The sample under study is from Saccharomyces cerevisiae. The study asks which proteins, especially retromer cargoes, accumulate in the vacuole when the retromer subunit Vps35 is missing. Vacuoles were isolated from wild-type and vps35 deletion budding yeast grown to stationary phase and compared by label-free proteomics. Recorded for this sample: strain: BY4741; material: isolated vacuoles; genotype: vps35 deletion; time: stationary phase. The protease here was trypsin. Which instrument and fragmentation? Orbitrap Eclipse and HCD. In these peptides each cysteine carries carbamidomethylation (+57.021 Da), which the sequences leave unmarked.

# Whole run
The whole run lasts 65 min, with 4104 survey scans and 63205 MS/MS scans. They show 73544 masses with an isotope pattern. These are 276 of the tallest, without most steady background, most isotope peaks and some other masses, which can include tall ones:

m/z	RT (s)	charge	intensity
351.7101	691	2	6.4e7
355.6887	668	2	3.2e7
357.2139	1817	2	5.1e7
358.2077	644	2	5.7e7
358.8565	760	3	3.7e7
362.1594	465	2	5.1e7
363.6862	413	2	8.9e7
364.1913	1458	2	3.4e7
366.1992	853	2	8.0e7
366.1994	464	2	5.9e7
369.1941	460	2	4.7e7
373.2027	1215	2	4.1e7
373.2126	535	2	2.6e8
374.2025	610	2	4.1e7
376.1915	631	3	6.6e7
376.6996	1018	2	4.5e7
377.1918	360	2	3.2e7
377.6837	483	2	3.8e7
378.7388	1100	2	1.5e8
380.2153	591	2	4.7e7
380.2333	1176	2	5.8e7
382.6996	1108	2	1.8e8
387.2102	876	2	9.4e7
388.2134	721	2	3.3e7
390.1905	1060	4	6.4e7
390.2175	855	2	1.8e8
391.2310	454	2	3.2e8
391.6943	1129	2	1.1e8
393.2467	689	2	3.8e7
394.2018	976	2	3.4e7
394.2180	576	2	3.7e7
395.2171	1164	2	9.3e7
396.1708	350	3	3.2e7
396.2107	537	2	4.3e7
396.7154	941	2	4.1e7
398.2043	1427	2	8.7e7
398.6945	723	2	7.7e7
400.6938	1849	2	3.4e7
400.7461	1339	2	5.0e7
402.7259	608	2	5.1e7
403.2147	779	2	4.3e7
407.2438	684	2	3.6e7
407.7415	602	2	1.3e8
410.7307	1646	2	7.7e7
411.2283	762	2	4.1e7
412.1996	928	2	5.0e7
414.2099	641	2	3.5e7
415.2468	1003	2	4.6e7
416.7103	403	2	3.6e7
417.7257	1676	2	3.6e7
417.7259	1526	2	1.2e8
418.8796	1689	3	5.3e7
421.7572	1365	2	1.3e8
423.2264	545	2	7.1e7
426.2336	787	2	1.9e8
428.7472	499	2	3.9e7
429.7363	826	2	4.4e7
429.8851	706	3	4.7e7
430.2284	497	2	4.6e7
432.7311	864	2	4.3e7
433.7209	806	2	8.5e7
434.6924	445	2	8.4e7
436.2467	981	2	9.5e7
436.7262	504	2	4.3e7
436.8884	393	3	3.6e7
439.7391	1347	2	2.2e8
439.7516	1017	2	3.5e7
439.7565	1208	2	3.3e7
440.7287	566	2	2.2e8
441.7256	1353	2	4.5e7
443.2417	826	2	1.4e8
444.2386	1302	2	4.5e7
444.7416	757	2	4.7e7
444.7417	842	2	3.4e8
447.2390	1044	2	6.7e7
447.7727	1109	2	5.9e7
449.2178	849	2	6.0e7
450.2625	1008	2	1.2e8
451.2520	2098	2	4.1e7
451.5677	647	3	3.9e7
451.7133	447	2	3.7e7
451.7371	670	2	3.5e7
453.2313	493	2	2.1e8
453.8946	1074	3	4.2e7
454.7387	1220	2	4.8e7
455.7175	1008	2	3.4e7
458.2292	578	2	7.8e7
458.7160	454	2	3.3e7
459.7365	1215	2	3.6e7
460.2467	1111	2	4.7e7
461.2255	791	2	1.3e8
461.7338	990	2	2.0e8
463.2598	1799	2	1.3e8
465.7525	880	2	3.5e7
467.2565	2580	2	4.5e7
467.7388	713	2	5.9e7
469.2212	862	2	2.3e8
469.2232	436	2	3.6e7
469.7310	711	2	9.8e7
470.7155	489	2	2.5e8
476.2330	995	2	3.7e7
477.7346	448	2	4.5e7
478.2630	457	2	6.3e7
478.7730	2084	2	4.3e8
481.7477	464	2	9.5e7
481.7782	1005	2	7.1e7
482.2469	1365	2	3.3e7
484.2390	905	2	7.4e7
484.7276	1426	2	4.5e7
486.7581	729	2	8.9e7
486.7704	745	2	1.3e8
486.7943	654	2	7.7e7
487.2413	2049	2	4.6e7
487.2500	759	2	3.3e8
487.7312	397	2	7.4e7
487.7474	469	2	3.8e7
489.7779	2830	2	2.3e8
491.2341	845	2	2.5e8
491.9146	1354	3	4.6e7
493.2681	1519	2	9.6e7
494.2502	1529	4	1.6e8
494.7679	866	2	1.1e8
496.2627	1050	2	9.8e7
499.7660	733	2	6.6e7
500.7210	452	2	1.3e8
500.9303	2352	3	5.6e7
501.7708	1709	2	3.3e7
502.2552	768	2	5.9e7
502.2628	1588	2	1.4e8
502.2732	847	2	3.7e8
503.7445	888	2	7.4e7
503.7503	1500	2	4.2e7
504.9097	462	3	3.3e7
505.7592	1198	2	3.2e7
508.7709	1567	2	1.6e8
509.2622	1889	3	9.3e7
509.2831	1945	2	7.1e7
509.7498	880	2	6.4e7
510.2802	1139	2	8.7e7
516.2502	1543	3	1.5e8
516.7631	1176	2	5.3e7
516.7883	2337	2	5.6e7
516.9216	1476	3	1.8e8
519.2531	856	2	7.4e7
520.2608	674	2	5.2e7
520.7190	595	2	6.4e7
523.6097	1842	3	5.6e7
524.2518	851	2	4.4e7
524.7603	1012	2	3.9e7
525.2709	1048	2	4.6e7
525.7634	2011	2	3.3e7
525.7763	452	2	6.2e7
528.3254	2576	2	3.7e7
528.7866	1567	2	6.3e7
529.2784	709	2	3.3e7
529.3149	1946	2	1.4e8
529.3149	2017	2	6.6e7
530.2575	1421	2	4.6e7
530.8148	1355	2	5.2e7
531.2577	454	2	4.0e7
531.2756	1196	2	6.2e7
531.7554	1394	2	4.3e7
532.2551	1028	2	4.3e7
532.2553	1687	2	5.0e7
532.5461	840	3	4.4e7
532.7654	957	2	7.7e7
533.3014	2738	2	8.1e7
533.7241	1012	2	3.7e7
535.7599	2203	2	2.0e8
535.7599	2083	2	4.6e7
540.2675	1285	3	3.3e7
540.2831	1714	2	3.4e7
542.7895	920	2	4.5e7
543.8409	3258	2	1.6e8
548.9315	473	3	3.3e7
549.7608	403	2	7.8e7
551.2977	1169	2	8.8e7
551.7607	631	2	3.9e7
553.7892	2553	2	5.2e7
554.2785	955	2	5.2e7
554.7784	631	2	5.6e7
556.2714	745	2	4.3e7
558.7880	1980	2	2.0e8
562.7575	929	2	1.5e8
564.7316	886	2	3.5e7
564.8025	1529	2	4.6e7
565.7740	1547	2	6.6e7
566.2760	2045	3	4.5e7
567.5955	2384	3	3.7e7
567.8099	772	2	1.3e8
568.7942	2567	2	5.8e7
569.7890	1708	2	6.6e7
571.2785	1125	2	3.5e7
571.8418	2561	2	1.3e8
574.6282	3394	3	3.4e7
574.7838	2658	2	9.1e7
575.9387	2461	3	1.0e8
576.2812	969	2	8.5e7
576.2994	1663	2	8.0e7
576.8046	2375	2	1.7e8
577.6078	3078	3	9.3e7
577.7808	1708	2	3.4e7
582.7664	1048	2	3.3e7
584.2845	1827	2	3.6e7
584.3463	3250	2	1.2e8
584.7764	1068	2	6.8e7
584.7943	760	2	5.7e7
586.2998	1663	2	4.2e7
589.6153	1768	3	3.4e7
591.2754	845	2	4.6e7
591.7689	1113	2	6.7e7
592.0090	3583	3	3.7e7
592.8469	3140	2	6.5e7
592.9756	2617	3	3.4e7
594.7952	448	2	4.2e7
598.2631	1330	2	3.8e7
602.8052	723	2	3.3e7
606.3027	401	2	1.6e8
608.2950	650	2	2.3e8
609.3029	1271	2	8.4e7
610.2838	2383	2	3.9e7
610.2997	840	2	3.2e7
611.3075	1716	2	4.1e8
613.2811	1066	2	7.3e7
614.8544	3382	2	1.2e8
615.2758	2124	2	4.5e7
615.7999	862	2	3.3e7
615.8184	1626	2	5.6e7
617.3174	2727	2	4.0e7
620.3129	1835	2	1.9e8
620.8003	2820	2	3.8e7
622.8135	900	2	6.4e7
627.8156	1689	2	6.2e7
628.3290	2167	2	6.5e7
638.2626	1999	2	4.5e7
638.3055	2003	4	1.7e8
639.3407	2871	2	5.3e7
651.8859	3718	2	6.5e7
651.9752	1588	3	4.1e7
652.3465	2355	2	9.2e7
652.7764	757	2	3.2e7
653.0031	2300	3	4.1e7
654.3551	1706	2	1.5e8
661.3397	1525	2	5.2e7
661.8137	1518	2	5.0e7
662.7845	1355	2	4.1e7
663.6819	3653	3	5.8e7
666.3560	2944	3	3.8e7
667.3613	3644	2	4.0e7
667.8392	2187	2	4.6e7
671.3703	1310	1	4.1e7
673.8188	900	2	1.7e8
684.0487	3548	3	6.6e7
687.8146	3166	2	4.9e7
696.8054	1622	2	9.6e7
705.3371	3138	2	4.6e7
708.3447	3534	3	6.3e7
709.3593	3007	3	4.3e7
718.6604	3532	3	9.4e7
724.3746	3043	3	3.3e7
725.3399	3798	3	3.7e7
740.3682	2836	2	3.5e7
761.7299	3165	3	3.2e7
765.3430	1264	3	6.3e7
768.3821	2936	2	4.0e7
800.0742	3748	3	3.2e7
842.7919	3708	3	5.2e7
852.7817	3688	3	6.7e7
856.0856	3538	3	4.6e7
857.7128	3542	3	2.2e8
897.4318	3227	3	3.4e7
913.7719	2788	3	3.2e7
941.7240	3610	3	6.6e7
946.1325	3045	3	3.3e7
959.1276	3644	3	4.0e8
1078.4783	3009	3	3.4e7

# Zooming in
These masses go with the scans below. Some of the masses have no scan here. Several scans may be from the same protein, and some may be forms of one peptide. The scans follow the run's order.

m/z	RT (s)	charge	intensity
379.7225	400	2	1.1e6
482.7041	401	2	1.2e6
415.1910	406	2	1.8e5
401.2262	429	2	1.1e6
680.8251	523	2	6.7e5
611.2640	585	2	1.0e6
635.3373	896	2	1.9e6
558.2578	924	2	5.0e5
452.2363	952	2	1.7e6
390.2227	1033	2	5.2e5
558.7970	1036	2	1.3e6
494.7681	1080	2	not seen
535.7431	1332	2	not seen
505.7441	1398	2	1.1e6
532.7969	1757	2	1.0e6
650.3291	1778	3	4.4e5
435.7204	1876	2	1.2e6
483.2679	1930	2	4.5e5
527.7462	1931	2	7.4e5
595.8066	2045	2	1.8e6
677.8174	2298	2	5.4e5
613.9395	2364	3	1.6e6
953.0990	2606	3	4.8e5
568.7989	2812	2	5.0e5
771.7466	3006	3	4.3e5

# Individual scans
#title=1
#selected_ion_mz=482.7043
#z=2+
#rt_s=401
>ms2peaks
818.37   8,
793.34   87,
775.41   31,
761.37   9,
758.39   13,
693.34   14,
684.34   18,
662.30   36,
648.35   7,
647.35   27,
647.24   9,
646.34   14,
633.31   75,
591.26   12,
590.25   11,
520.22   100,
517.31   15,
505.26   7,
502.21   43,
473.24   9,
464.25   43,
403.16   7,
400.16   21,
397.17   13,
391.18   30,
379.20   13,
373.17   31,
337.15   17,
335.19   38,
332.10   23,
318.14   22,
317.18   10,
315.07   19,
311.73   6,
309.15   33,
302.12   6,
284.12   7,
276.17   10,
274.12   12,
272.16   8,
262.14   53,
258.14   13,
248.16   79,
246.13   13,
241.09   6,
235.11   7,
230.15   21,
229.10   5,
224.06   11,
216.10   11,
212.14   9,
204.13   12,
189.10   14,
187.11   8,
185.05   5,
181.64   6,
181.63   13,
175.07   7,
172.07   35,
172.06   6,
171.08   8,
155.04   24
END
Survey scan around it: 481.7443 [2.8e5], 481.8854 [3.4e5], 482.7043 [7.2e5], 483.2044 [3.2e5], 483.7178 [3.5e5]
Annotated peaks:
b(2)-NH3: 155.04
b(2): 172.07
CL-CO internal: 246.13
y(2): 262.14
CL internal: 274.12
b(3)-NH3: 315.07
b(3): 332.10
y(3)-H2O: 373.17
y(3): 391.18
y(6)(2+): 397.17
CLE internal: 403.16
y(4)-H2O: 502.21
y(4): 520.22
y(5): 633.31
y(6): 793.34
Putative peptide: GNCLEEDK, 0.99
Protein: Glucosidase 2 subunit beta (GTB1, Q04924)

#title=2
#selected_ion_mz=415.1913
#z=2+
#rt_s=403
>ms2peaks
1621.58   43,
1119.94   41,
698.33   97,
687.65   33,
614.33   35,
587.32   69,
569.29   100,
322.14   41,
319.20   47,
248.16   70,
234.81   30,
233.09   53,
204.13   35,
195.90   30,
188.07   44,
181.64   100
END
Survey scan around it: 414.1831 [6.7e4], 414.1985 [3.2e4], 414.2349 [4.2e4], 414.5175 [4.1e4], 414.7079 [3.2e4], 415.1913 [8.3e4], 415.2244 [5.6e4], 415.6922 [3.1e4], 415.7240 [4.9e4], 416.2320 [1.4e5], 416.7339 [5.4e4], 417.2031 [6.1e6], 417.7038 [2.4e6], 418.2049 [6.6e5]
Annotated peaks:
a(2): 233.09
y(2): 248.16
y(3): 319.20
SYA internal: 322.14
y(5): 569.29
y(6): 698.33
Putative peptide: MESYATK, 0.99
Protein: Transcription factor SKN7 (SKN7, P38889)

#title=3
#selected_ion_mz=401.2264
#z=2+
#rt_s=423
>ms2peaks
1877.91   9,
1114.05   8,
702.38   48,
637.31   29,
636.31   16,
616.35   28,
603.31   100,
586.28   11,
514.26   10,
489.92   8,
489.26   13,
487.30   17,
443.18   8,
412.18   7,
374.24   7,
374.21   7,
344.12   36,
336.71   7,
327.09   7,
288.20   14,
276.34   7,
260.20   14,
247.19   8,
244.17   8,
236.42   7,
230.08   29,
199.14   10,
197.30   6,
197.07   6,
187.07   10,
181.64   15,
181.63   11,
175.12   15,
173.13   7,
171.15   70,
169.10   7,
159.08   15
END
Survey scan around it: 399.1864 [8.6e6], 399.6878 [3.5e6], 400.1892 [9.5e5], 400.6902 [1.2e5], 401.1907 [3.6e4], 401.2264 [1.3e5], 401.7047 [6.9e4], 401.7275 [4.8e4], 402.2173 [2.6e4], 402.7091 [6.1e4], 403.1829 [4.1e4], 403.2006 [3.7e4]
Annotated peaks:
a(2): 171.15
b(2): 199.14
ND internal: 230.08
y(2): 260.20
NDN internal: 344.12
y(3): 374.24
VNDN internal: 443.18
y(4): 489.26
y(5)-NH3: 586.28
y(5): 603.31
y(6): 702.38
Putative peptide: VVNDNIK, 0.99
Protein: Glucosidase 2 subunit beta (GTB1, Q04924)

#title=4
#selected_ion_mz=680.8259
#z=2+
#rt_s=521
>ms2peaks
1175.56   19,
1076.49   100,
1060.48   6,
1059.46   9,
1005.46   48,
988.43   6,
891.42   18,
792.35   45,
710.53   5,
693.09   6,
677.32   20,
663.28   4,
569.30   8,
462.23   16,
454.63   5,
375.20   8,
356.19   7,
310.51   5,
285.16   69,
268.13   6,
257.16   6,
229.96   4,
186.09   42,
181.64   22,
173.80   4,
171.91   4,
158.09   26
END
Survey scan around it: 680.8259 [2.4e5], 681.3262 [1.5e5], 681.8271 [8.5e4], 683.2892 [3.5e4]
Annotated peaks:
a(2): 158.09
b(2): 186.09
a(3): 257.16
b(3)-NH3: 268.13
b(3): 285.16
b(4): 356.19
y(3): 375.20
y(4): 462.23
b(6): 569.30
y(6): 677.32
y(7): 792.35
y(8): 891.42
y(9)-NH3: 988.43
y(9): 1005.46
y(10)-NH3: 1059.46
y(10): 1076.49
y(11): 1175.56
Putative peptide: NAVANVDSQSNNK, 0.99
Protein: ARS-binding factor 1 (ABF1, P14164)

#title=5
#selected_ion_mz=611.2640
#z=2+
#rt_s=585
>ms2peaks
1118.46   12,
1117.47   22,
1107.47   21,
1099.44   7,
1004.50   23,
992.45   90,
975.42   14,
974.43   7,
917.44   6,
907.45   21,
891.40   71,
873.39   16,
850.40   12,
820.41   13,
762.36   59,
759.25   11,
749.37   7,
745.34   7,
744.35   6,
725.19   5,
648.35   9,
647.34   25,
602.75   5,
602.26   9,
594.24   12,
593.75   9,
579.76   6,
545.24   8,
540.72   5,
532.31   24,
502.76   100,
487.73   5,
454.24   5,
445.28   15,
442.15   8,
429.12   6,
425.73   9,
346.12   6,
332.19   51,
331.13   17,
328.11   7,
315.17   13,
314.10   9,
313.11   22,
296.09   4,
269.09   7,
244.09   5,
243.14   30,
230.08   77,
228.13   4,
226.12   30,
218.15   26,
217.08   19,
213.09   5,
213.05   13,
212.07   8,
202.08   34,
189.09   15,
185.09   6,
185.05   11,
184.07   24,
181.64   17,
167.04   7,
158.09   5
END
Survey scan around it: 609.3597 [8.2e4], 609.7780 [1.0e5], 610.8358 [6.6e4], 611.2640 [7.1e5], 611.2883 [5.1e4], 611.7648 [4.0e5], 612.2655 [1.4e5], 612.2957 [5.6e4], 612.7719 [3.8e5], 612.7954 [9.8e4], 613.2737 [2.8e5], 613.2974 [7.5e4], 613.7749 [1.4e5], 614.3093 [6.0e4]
Annotated peaks:
DT-CO internal: 189.09
a(2): 202.08
b(2)-H2O: 212.07
b(2)-NH3: 213.05
DT internal: 217.08
y(2): 218.15
IN internal: 228.13
b(2): 230.08
NK internal: 243.14
b(3)-H2O: 313.11
b(3)-NH3: 314.10
y(3)-NH3: 315.17
DTE-H2O internal: 328.11
b(3): 331.13
y(3): 332.19
DTE internal: 346.12
b(4)-H2O: 442.15
y(4): 445.28
y(9)-H2O(2+): 487.73
y(5): 532.31
y(10)-H2O(2+): 545.24
precursor-H2O(2+): 602.26
precursor-NH3(2+): 602.75
y(6): 647.34
y(7)-H2O: 744.35
b(7)-H2O: 759.25
y(7): 762.36
y(8)-H2O: 873.39
y(8): 891.40
y(9)-H2O: 974.43
y(9)-NH3: 975.42
y(9): 992.45
y(10): 1107.47
Putative peptide: NDTEDDSINKA, 0.99
Protein: ARS-binding factor 1 (ABF1, P14164)

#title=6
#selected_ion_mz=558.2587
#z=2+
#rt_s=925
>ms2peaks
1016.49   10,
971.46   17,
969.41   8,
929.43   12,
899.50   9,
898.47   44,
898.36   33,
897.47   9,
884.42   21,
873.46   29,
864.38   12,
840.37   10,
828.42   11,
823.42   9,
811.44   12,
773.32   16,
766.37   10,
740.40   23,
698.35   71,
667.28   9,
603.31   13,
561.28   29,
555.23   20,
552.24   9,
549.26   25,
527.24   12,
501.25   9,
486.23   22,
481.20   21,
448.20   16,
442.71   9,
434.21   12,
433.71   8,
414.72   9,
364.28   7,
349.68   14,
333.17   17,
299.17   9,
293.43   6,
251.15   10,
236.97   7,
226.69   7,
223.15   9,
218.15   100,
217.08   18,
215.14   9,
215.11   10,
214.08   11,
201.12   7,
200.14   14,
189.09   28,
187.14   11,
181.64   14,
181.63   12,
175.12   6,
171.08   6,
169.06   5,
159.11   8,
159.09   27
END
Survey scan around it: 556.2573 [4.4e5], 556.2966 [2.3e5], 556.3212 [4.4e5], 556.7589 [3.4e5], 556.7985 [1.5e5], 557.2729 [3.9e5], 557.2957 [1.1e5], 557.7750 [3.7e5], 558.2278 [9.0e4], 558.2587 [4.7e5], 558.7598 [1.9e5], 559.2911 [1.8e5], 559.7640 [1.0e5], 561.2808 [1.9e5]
Annotated peaks:
Imm-W: 159.09
y(2)-H2O: 200.14
y(2)-NH3: 201.12
b(3)-H2O: 214.08
y(2): 218.15
HL-CO internal: 223.15
HL internal: 251.15
y(3): 333.17
y(6)(2+): 349.68
y(7)-H2O(2+): 433.71
y(7)-NH3(2+): 434.21
y(7)(2+): 442.71
y(4): 448.20
HLDD internal: 481.20
y(8)(2+): 486.23
a(5): 527.24
precursor-H2O(2+): 549.26
b(5): 555.23
y(5): 561.28
y(6): 698.35
y(7): 884.42
b(8): 898.36
b(9): 969.41
y(8): 971.46
Putative peptide: GSSWHLDDAK, 0.99
Protein: Mannosyl phosphorylinositol ceramide synthase SUR1 (SUR1, P33300)

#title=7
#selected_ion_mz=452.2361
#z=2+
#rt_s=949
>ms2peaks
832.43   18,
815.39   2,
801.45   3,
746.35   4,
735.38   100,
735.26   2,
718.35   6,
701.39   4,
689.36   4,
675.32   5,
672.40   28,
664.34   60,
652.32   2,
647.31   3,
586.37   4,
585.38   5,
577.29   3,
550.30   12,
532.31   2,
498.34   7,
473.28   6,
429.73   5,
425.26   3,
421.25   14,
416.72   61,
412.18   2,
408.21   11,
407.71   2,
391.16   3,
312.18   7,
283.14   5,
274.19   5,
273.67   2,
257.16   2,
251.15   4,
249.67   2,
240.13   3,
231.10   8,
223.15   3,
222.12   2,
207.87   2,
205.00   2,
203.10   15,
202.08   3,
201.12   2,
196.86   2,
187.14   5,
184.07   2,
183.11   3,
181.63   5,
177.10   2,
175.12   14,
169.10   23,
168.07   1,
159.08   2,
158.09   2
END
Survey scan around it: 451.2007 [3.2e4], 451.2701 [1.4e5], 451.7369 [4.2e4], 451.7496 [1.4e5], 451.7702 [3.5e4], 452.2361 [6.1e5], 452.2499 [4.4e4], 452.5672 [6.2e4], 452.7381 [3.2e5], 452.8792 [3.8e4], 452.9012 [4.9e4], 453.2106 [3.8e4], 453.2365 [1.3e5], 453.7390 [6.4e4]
Annotated peaks:
y(1)-NH3: 158.09
b(2): 169.10
y(1): 175.12
b(3)-H2O: 222.12
b(3): 240.13
y(2)-NH3: 257.16
y(2): 274.19
PAN internal: 283.14
NEF internal: 391.16
y(7)-H2O(2+): 407.71
y(7)-NH3(2+): 408.21
PANE internal: 412.18
y(7)(2+): 416.72
y(3): 421.25
y(4): 550.30
y(5): 664.34
y(6)-NH3: 718.35
y(6): 735.38
y(7): 832.43
Putative peptide: APANEFVR, 0.99
Protein: Transcription factor SKN7 (SKN7, P38889)

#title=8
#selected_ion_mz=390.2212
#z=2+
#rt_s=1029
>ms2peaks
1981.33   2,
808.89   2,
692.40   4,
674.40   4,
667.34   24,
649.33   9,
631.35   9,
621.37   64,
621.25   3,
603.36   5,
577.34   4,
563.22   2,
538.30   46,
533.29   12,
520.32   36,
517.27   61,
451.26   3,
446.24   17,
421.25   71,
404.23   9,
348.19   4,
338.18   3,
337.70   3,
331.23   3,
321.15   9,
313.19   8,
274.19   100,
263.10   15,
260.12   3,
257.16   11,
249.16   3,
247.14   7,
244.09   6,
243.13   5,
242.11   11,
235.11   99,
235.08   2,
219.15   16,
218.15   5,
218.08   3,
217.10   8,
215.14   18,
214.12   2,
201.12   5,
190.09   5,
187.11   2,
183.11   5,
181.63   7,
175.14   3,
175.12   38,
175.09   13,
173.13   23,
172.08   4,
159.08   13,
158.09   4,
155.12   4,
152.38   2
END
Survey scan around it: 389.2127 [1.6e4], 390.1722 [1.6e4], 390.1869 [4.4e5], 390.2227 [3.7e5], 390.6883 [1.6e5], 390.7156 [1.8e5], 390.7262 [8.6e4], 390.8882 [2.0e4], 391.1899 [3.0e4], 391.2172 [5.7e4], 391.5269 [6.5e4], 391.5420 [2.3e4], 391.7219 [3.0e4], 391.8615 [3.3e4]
Annotated peaks:
y(1)-NH3: 158.09
b(2): 159.08
TV-CO internal: 173.13
y(1): 175.12
TV-H2O internal: 183.11
TV internal: 201.12
VF-CO internal: 219.15
b(3)-H2O: 242.11
VF internal: 247.14
y(2)-NH3: 257.16
b(3): 260.12
y(2): 274.19
y(6)-H2O(2+): 337.70
TVF internal: 348.19
y(3)-NH3: 404.23
y(3): 421.25
y(4): 520.32
y(5)-H2O: 603.36
y(5): 621.37
y(6)-H2O: 674.40
y(6): 692.40
Putative peptide: SATVFVR, 0.90
Protein: Glucosidase 2 subunit beta (GTB1, Q04924)

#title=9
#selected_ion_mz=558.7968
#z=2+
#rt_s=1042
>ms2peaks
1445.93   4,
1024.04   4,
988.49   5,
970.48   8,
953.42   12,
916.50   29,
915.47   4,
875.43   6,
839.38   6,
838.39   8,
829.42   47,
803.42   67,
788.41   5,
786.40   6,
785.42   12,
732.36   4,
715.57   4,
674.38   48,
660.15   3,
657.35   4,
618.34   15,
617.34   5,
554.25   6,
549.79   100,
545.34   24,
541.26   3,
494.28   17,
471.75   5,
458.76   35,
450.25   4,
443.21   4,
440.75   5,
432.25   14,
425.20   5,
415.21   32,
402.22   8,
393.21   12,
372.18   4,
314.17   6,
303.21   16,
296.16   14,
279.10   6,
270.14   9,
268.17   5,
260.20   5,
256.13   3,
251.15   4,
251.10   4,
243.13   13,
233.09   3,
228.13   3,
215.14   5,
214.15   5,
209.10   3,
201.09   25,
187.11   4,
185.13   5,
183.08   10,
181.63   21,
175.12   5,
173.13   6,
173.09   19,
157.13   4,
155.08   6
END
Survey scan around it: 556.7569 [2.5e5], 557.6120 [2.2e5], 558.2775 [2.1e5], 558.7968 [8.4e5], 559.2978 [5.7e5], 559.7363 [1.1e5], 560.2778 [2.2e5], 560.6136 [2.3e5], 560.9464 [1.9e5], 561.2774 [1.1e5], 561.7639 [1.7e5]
Annotated peaks:
AL-CO internal: 157.13
a(2): 173.09
b(2)-H2O: 183.08
AL internal: 185.13
b(2): 201.09
LE-CO internal: 215.14
LE internal: 243.13
b(3)-H2O: 296.16
y(2): 303.21
b(3): 314.17
LEE internal: 372.18
y(6)-H2O(2+): 393.21
y(6)(2+): 402.22
b(4)-H2O: 425.20
y(3): 432.25
y(7)(2+): 458.76
y(8)(2+): 494.28
y(4): 545.34
precursor-H2O(2+): 549.79
b(5)-H2O: 554.25
y(5): 674.38
y(6)-H2O: 785.42
y(6)-NH3: 786.40
y(6): 803.42
y(7): 916.50
b(8): 970.48
Putative peptide: EALEELERK, 0.99
Protein: Glucosidase 2 subunit beta (GTB1, Q04924)

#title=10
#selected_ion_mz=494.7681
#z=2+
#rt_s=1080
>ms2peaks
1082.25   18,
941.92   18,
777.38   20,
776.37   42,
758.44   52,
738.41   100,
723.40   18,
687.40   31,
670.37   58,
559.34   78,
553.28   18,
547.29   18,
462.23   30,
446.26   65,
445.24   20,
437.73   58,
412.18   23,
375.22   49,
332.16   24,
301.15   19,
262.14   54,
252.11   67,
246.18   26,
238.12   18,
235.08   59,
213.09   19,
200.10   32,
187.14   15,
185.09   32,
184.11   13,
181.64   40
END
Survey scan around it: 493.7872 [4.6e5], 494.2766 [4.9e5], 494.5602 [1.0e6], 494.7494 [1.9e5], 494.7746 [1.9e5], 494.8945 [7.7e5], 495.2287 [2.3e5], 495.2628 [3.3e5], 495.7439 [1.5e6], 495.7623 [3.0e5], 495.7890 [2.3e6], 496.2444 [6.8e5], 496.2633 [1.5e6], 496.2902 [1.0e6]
Annotated peaks:
b(2)-H2O: 213.09
y(2): 262.14
TAQ internal: 301.15
y(3): 375.22
b(4)-H2O: 412.18
y(4): 446.26
y(5): 559.34
y(6)-NH3: 670.37
y(6): 687.40
y(7): 758.44
Putative peptide: ETAQLAIDK, 0.99
Protein: ARS-binding factor 1 (ABF1, P14164)

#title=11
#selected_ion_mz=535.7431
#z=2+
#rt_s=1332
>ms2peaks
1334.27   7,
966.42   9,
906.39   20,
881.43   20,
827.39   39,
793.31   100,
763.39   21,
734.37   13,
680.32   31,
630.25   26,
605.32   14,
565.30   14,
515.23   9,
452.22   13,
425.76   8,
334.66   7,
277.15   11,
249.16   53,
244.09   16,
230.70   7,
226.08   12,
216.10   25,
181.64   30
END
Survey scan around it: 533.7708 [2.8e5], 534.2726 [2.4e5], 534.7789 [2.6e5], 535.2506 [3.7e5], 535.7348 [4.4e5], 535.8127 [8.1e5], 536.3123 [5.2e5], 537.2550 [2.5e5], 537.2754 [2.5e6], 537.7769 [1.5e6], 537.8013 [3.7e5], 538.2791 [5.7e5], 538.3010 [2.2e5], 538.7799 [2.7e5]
Annotated peaks:
a(2): 216.10
b(2)-H2O: 226.08
b(2): 244.09
y(4): 452.22
y(5): 565.30
y(6): 680.32
y(7)-CH4SO: 763.39
y(7): 827.39
Putative peptide: NEFDIM[Oxidation]ASK, 0.99
Protein: Glucosidase 2 subunit beta (GTB1, Q04924)

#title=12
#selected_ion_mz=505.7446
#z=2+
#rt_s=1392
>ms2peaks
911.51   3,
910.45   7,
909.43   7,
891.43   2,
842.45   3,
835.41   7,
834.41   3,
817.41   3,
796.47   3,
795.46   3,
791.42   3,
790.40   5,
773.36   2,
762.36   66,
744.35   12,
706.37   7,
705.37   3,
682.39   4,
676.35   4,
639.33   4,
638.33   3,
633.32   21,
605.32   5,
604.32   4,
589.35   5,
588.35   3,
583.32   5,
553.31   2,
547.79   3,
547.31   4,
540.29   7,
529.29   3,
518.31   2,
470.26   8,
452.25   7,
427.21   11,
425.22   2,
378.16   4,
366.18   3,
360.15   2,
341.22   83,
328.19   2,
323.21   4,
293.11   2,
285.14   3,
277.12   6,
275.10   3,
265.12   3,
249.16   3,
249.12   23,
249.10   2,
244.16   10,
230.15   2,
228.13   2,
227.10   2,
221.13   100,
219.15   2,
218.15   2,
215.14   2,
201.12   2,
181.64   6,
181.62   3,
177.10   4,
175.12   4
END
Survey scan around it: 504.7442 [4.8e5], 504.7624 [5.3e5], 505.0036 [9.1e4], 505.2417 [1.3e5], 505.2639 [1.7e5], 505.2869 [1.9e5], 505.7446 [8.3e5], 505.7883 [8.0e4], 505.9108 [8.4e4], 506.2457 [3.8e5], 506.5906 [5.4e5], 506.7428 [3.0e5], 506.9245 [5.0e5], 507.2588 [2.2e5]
Annotated peaks:
a(2): 221.13
EP internal: 227.10
y(2): 244.16
b(2): 249.12
EY-CO internal: 265.12
EY-H2O internal: 275.10
FE internal: 277.12
EY internal: 293.11
y(3)-H2O: 323.21
y(3): 341.22
b(3)-H2O: 360.15
b(3): 378.16
y(4)-H2O: 452.25
y(4): 470.26
y(5): 633.32
y(6)-H2O: 744.35
y(6): 762.36
y(7): 909.43
Putative peptide: TFEYEPPK, 0.99
Protein: Glucosidase 2 subunit beta (GTB1, Q04924)

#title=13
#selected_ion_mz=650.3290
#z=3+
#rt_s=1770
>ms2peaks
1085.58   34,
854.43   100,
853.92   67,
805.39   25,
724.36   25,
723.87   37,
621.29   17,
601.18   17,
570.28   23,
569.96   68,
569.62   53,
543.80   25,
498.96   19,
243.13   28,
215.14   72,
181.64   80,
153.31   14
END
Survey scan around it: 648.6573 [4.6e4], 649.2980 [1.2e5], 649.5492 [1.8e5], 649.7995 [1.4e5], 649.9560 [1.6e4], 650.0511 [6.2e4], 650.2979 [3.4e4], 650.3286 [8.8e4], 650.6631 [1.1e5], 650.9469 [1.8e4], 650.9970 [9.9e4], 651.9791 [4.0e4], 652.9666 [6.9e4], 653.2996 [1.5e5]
Annotated peaks:
a(2): 215.14
b(2): 243.13
y(15)(3+): 569.62
y(15)(3+) M+1: 569.96
y(14)(2+): 805.39
y(15)(2+): 853.92
y(15)(2+) M+1: 854.43
y(10): 1085.58
Putative peptide: IEPYHSHPLEDNLSLGK, 0.90
Protein: ARS-binding factor 1 (ABF1, P14164)

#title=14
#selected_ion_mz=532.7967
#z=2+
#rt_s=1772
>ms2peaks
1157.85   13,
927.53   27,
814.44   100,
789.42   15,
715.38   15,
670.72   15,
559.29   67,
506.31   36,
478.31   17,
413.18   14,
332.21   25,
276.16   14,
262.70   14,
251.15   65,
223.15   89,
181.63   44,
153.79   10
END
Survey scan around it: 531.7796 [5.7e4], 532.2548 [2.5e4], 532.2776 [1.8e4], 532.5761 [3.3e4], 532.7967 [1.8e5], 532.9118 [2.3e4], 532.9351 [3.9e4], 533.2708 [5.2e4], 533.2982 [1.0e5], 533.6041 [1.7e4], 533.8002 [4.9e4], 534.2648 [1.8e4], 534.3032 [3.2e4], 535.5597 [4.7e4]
Annotated peaks:
a(2): 223.15
b(2): 251.15
y(2): 276.16
b(3)-H2O: 332.21
PWE internal: 413.18
b(5): 506.31
y(4): 559.29
y(6): 715.38
y(7): 814.44
y(8): 927.53
Putative peptide: HIVGVPWEK, 0.99
Protein: Glucosidase 2 subunit beta (GTB1, Q04924)

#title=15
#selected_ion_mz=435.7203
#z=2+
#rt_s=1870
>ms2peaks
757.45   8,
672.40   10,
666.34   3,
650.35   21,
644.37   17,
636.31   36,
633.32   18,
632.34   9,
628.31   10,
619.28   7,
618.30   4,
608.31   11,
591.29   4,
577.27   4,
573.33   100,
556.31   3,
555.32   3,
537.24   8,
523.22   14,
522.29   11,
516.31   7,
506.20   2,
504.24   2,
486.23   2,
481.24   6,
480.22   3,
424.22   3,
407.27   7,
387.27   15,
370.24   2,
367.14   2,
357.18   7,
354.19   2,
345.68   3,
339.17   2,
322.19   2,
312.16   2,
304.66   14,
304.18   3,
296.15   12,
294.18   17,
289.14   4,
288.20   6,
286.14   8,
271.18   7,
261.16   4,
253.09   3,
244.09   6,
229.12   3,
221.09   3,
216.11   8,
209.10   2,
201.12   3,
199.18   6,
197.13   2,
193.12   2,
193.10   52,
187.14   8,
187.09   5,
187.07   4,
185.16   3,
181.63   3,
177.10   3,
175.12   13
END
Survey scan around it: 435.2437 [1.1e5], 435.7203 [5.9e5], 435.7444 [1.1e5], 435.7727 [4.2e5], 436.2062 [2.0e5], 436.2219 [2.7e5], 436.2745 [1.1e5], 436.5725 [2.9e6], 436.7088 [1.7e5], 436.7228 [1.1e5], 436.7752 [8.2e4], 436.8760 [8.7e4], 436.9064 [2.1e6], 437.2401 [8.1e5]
Annotated peaks:
a(2): 193.10
b(2): 221.09
y(2): 294.18
QDI internal: 357.18
y(3): 407.27
QDIF internal: 504.24
y(4): 522.29
y(5)-H2O: 632.34
y(5)-NH3: 633.32
y(5): 650.35
Putative peptide: GYQDIFK, 0.65; other, 0.35
Protein: Glucosidase 2 subunit beta (GTB1, Q04924), if the peptide is right

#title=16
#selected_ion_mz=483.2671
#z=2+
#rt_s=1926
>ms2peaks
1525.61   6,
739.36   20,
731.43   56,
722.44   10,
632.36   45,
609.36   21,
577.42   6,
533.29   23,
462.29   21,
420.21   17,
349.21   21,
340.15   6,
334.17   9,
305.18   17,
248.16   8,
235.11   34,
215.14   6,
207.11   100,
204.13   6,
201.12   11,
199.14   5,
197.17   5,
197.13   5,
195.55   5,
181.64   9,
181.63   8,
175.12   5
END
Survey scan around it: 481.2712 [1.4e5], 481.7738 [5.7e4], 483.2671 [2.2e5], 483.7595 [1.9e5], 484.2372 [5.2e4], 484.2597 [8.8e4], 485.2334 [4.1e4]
Annotated peaks:
VV internal: 199.14
y(2): 204.13
a(2): 207.11
b(2): 235.11
y(3): 305.18
b(3): 334.17
y(4): 420.21
y(5): 533.29
y(6): 632.36
y(7): 731.43
Putative peptide: SFVVLDTGK, 0.99
Protein: Transcription factor SKN7 (SKN7, P38889)
Likely interfering peptide: EDLFITTK (2+, m/z 483.76): y(2) 248.16, y(3) 349.21, y(4) 462.29, y(5) 609.36, y(6) 722.44

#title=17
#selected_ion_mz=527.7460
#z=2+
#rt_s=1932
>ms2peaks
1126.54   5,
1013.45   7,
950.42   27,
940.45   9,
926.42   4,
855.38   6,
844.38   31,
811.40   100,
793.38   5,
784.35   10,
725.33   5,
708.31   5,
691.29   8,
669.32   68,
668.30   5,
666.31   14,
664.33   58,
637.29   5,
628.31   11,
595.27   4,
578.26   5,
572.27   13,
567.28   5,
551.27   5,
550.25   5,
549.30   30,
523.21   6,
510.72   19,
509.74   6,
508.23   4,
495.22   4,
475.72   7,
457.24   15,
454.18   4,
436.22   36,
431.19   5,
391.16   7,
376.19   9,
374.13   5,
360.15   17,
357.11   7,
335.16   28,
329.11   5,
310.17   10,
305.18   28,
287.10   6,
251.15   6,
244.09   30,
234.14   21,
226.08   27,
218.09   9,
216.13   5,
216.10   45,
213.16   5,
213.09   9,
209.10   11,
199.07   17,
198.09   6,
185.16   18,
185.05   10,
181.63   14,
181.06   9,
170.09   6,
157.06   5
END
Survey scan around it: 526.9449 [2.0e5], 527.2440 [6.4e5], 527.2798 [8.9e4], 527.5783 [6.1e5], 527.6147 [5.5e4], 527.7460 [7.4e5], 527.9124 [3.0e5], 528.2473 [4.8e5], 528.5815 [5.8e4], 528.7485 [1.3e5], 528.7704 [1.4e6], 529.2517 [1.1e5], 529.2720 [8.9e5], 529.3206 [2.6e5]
Against scan 11, this peptide measures about 15.99 Da lighter. Shared peaks include that scan's b(2). Moved by the same mass: scan 11's y(4) to 436.22, y(5) to 549.30, y(6) to 664.33, y(7) to 811.40.
Annotated peaks:
a(2): 216.10
y(2)-H2O: 216.13
b(2)-H2O: 226.08
y(2): 234.14
b(2): 244.09
y(3): 305.18
DIM internal: 360.15
b(3)-NH3: 374.13
FDI internal: 376.19
b(3): 391.16
DIMA internal: 431.19
y(4): 436.22
y(5): 549.30
y(6): 664.33
y(7)-H2O: 793.38
y(7): 811.40
y(8): 940.45
Putative peptide: NEFDIMASK, 0.99
Protein: Glucosidase 2 subunit beta (GTB1, Q04924)

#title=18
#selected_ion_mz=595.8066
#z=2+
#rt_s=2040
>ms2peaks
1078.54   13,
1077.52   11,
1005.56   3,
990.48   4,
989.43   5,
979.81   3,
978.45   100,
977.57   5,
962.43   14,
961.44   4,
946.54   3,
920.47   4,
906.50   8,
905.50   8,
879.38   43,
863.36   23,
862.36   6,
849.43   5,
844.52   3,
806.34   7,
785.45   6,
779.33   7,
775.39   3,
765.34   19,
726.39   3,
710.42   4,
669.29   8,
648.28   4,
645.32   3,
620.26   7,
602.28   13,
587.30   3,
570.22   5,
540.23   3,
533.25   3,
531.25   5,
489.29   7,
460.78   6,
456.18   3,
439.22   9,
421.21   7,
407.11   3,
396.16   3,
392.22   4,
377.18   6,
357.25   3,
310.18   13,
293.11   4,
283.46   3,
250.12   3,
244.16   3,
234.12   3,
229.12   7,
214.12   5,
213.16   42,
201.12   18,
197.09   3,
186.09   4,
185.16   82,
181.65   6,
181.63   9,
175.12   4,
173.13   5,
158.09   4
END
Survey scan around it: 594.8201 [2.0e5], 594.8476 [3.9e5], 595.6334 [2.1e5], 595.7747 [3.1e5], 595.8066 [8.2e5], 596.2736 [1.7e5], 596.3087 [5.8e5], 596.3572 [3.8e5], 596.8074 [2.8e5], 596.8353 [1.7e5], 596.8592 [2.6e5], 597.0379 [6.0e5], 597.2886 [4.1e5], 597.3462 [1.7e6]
Annotated peaks:
a(2): 185.16
b(2): 213.16
VN internal: 214.12
YE internal: 293.11
y(2): 310.18
VNY internal: 377.18
y(3)-H2O: 421.21
y(3): 439.22
NYYE internal: 570.22
precursor-NH3(2+): 587.30
y(4): 602.28
y(5): 765.34
y(6)-NH3: 862.36
y(6): 879.38
y(7): 978.45
y(8): 1077.52
Putative peptide: LVVNYYEYK, 0.99
Protein: ARS-binding factor 1 (ABF1, P14164)
Likely interfering peptide: DIVGWSENDR (2+, m/z 595.77): y(1) 175.12, b(2) 229.12, y(5) 620.26, y(6) 806.34, y(7) 863.36, y(8) 962.43

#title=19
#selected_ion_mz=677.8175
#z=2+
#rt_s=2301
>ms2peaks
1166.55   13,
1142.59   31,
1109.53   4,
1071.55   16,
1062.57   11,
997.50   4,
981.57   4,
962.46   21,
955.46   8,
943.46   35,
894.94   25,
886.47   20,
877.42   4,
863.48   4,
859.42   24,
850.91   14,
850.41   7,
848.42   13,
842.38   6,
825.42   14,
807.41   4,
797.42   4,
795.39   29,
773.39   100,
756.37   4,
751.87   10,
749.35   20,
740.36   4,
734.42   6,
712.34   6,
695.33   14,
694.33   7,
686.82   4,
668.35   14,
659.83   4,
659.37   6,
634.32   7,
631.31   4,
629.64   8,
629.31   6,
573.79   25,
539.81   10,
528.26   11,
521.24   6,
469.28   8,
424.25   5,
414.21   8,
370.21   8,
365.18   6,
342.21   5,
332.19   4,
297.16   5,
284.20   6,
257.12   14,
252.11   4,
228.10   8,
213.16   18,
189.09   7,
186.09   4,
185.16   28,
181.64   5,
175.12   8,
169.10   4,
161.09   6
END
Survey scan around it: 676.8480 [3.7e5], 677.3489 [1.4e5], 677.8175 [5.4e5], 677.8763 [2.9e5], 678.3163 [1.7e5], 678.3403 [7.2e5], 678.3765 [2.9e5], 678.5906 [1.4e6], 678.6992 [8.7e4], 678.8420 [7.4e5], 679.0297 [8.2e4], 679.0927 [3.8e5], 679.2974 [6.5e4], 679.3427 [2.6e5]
Annotated peaks:
a(2): 161.09
b(2): 189.09
b(3)-H2O: 228.10
y(4): 521.24
y(5): 634.32
y(6): 749.35
y(7): 848.42
y(8): 962.46
y(9): 1109.53
y(10): 1166.55
Putative peptide: TSGFNVDLNMEK, 0.90
Protein: Glucosidase 2 subunit beta (GTB1, Q04924)
Likely interfering peptide: LYHNPSLPAQSIQDTRDDELLER (4+, m/z 678.34): y(1) 175.12, b(3) 414.21, b(4) 528.26, y(5) 659.37, b(6) 712.34, b(7) 825.42

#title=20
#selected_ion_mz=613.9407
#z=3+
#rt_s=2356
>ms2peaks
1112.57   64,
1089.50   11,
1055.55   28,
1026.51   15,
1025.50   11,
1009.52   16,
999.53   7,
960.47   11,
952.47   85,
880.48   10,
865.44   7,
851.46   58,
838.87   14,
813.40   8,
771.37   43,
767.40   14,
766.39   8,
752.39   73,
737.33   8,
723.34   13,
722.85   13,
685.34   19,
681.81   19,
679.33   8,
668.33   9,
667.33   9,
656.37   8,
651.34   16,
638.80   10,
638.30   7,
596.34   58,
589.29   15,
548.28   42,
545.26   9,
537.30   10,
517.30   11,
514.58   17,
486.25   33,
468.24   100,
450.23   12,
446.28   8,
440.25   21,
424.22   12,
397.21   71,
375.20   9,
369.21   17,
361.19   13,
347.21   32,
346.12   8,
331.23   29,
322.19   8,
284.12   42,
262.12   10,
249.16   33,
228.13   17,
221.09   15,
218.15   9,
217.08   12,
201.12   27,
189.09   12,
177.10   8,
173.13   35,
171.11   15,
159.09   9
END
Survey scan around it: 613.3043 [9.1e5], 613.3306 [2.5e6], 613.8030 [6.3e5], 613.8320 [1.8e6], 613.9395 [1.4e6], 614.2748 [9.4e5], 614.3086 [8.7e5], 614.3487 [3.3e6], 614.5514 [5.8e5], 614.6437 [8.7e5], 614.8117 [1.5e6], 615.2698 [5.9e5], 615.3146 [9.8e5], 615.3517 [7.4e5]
Annotated peaks:
Imm-W: 159.09
b(2): 221.09
y(2): 322.19
y(8)(2+): 545.26
y(4): 548.28
y(9)(2+): 638.30
y(9)(2+) M+1: 638.80
y(5)-H2O: 667.33
y(10)(2+): 681.81
y(5): 685.34
y(11)-NH3(2+): 737.33
y(6): 813.40
y(13)(2+): 838.87
y(7): 960.47
y(8): 1089.50
Putative peptide: YGEQSWEFQHPEFR, 0.90
Protein: Transcription factor SKN7 (SKN7, P38889)
Likely interfering peptide: IGGFVTNLNYK (2+, m/z 613.33): b(2) 171.11, b(3) 228.13, b(4) 375.20, y(3) 424.22, y(4) 537.30, y(5) 651.34, y(6) 752.39, y(7) 851.46, y(9) 1055.55, y(10) 1112.57

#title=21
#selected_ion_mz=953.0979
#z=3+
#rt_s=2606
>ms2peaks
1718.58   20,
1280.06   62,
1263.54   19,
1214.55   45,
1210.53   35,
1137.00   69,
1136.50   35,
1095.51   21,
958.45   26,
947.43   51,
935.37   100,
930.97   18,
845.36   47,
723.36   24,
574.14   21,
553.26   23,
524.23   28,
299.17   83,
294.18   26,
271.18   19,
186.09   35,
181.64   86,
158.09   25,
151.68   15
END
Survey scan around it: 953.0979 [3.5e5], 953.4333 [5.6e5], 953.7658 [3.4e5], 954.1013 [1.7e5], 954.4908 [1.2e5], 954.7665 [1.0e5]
Annotated peaks:
a(2): 158.09
b(2): 186.09
a(3): 271.18
b(3): 299.17
y(4): 553.26
b(7): 723.36
y(6): 845.36
precursor-NH3(3+): 947.43
y(7): 958.45
y(8): 1095.51
y(17)(2+): 1136.50
y(17)(2+) M+1: 1137.00
y(9): 1210.53
y(19)(2+): 1214.55
y(20)(2+): 1280.06
Putative peptide: NAIMGVHQIYNNEYDHLYENYEK, 0.90
Protein: Serine/threonine-protein kinase/endoribonuclease IRE1 (IRE1, P32361)

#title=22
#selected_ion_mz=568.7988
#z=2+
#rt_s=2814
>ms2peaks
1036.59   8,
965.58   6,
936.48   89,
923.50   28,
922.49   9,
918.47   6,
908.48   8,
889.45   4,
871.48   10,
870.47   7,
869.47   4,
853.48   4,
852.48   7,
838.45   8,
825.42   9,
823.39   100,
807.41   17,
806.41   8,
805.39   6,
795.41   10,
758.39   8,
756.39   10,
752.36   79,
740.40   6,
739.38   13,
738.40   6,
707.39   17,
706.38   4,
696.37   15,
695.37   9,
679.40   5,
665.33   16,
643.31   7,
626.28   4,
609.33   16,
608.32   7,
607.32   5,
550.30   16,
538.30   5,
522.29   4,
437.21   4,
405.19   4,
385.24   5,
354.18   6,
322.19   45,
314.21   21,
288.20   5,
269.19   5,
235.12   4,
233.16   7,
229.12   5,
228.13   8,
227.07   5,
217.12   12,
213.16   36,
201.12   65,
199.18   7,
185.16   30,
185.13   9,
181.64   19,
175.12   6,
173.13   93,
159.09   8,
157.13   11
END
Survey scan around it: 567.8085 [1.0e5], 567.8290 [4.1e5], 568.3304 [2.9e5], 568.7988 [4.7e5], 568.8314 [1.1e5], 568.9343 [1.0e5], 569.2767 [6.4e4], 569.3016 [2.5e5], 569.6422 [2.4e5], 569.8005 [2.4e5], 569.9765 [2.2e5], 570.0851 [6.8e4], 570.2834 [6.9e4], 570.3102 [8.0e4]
Annotated peaks:
LA-CO internal: 157.13
a(2): 173.13
y(1): 175.12
LA internal: 185.13
b(2): 201.12
DL internal: 229.12
b(3): 314.21
y(2): 322.19
b(4): 385.24
y(3): 437.21
y(4): 550.30
y(5): 665.33
y(6): 752.36
y(7)-H2O: 805.39
y(7): 823.39
y(8)-H2O: 918.47
y(8): 936.48
Putative peptide: SLLASDLDFR, 0.99
Protein: Serine/threonine-protein kinase/endoribonuclease IRE1 (IRE1, P32361)

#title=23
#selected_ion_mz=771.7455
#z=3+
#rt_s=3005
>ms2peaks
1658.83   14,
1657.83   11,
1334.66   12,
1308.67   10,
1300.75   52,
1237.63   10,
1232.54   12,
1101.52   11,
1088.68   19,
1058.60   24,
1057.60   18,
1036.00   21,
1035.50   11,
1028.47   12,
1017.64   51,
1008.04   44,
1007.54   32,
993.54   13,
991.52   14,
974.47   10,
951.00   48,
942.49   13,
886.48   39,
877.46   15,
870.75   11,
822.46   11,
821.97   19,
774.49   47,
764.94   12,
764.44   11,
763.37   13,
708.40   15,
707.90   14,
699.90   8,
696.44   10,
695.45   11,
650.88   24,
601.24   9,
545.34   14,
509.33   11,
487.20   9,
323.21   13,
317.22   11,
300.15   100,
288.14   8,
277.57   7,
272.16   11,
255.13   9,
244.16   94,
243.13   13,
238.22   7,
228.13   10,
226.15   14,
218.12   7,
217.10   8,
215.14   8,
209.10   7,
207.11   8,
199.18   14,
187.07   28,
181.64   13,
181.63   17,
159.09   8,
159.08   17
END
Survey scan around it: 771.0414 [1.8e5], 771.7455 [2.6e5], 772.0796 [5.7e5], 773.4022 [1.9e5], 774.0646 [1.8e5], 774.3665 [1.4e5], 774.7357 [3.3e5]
Annotated peaks:
a(2): 159.08
b(2): 187.07
LE-CO internal: 215.14
y(2)-H2O: 226.15
LN internal: 228.13
LE internal: 243.13
y(2): 244.16
a(3): 272.16
b(3): 300.15
PPK internal: 323.21
LEED internal: 487.20
y(9)(2+): 509.33
y(12)(2+): 650.88
y(6): 695.45
y(13)(2+): 707.90
y(14)(2+): 764.44
y(14)(2+) M+1: 764.94
y(15)(2+): 821.97
y(16)-H2O(2+): 877.46
y(16)(2+): 886.48
y(17)-NH3(2+): 942.49
y(17)(2+): 951.00
y(18)(2+): 1007.54
y(18)(2+) M+1: 1008.04
y(9): 1017.64
y(10): 1088.68
y(12): 1300.75
Putative peptide: DAILEEDLNPDAPPKPQLIPK, 0.99
Protein: Mannosyl phosphorylinositol ceramide synthase SUR1 (SUR1, P33300)

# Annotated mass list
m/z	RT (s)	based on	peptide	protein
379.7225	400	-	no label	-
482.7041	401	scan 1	GNCLEEDK	GTB1
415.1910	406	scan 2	MESYATK	SKN7
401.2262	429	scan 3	VVNDNIK	GTB1
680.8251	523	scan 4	NAVANVDSQSNNK	ABF1
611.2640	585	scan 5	NDTEDDSINKA	ABF1
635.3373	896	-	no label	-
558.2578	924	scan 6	GSSWHLDDAK	SUR1
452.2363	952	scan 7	APANEFVR	SKN7
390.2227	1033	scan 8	SATVFVR	GTB1
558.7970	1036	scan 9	EALEELERK	GTB1
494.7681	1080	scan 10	ETAQLAIDK	ABF1
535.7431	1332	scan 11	NEFDIM[Oxidation]ASK	GTB1
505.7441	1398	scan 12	TFEYEPPK	GTB1
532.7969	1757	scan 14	HIVGVPWEK	GTB1
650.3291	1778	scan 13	IEPYHSHPLEDNLSLGK	ABF1
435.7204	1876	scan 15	GYQDIFK (uncertain)	GTB1, if the peptide is right
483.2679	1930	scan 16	SFVVLDTGK	SKN7
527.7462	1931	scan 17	NEFDIMASK	GTB1
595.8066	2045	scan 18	LVVNYYEYK	ABF1
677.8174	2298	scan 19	TSGFNVDLNMEK	GTB1
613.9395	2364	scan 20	YGEQSWEFQHPEFR	SKN7
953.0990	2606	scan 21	NAIMGVHQIYNNEYDHLYENYEK	IRE1
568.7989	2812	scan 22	SLLASDLDFR	IRE1
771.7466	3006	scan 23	DAILEEDLNPDAPPKPQLIPK	SUR1

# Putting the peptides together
- Scans 1, 3, 8, 9, 11, 12, 14, 17 and 19: 8 peptides of Glucosidase 2 subunit beta (GTB1, Q04924). These scans cover residues 27-35, 151-159, 169-177, 188-195, 284-290, 581-592, 653-659 and 690-697 of its 702 residues. Scan 15 may belong here too.
- Scans 2, 7, 16 and 20: 4 peptides of Transcription factor SKN7 (SKN7, P38889). These scans cover residues 82-89, 112-120, 162-175 and 259-265 of its 622 residues.
- Scans 4, 5, 10, 13 and 18: 5 peptides of ARS-binding factor 1 (ABF1, P14164). These scans cover residues 4-12, 187-197, 249-261, 334-350 and 576-584 of its 731 residues.
- Scans 6 and 23: 2 peptides of Mannosyl phosphorylinositol ceramide synthase SUR1 (SUR1, P33300). These scans cover residues 37-57 and 248-257 of its 382 residues.
- Scans 21 and 22: 2 peptides of Serine/threonine-protein kinase/endoribonuclease IRE1 (IRE1, P32361). These scans cover residues 333-342 and 440-462 of its 1115 residues.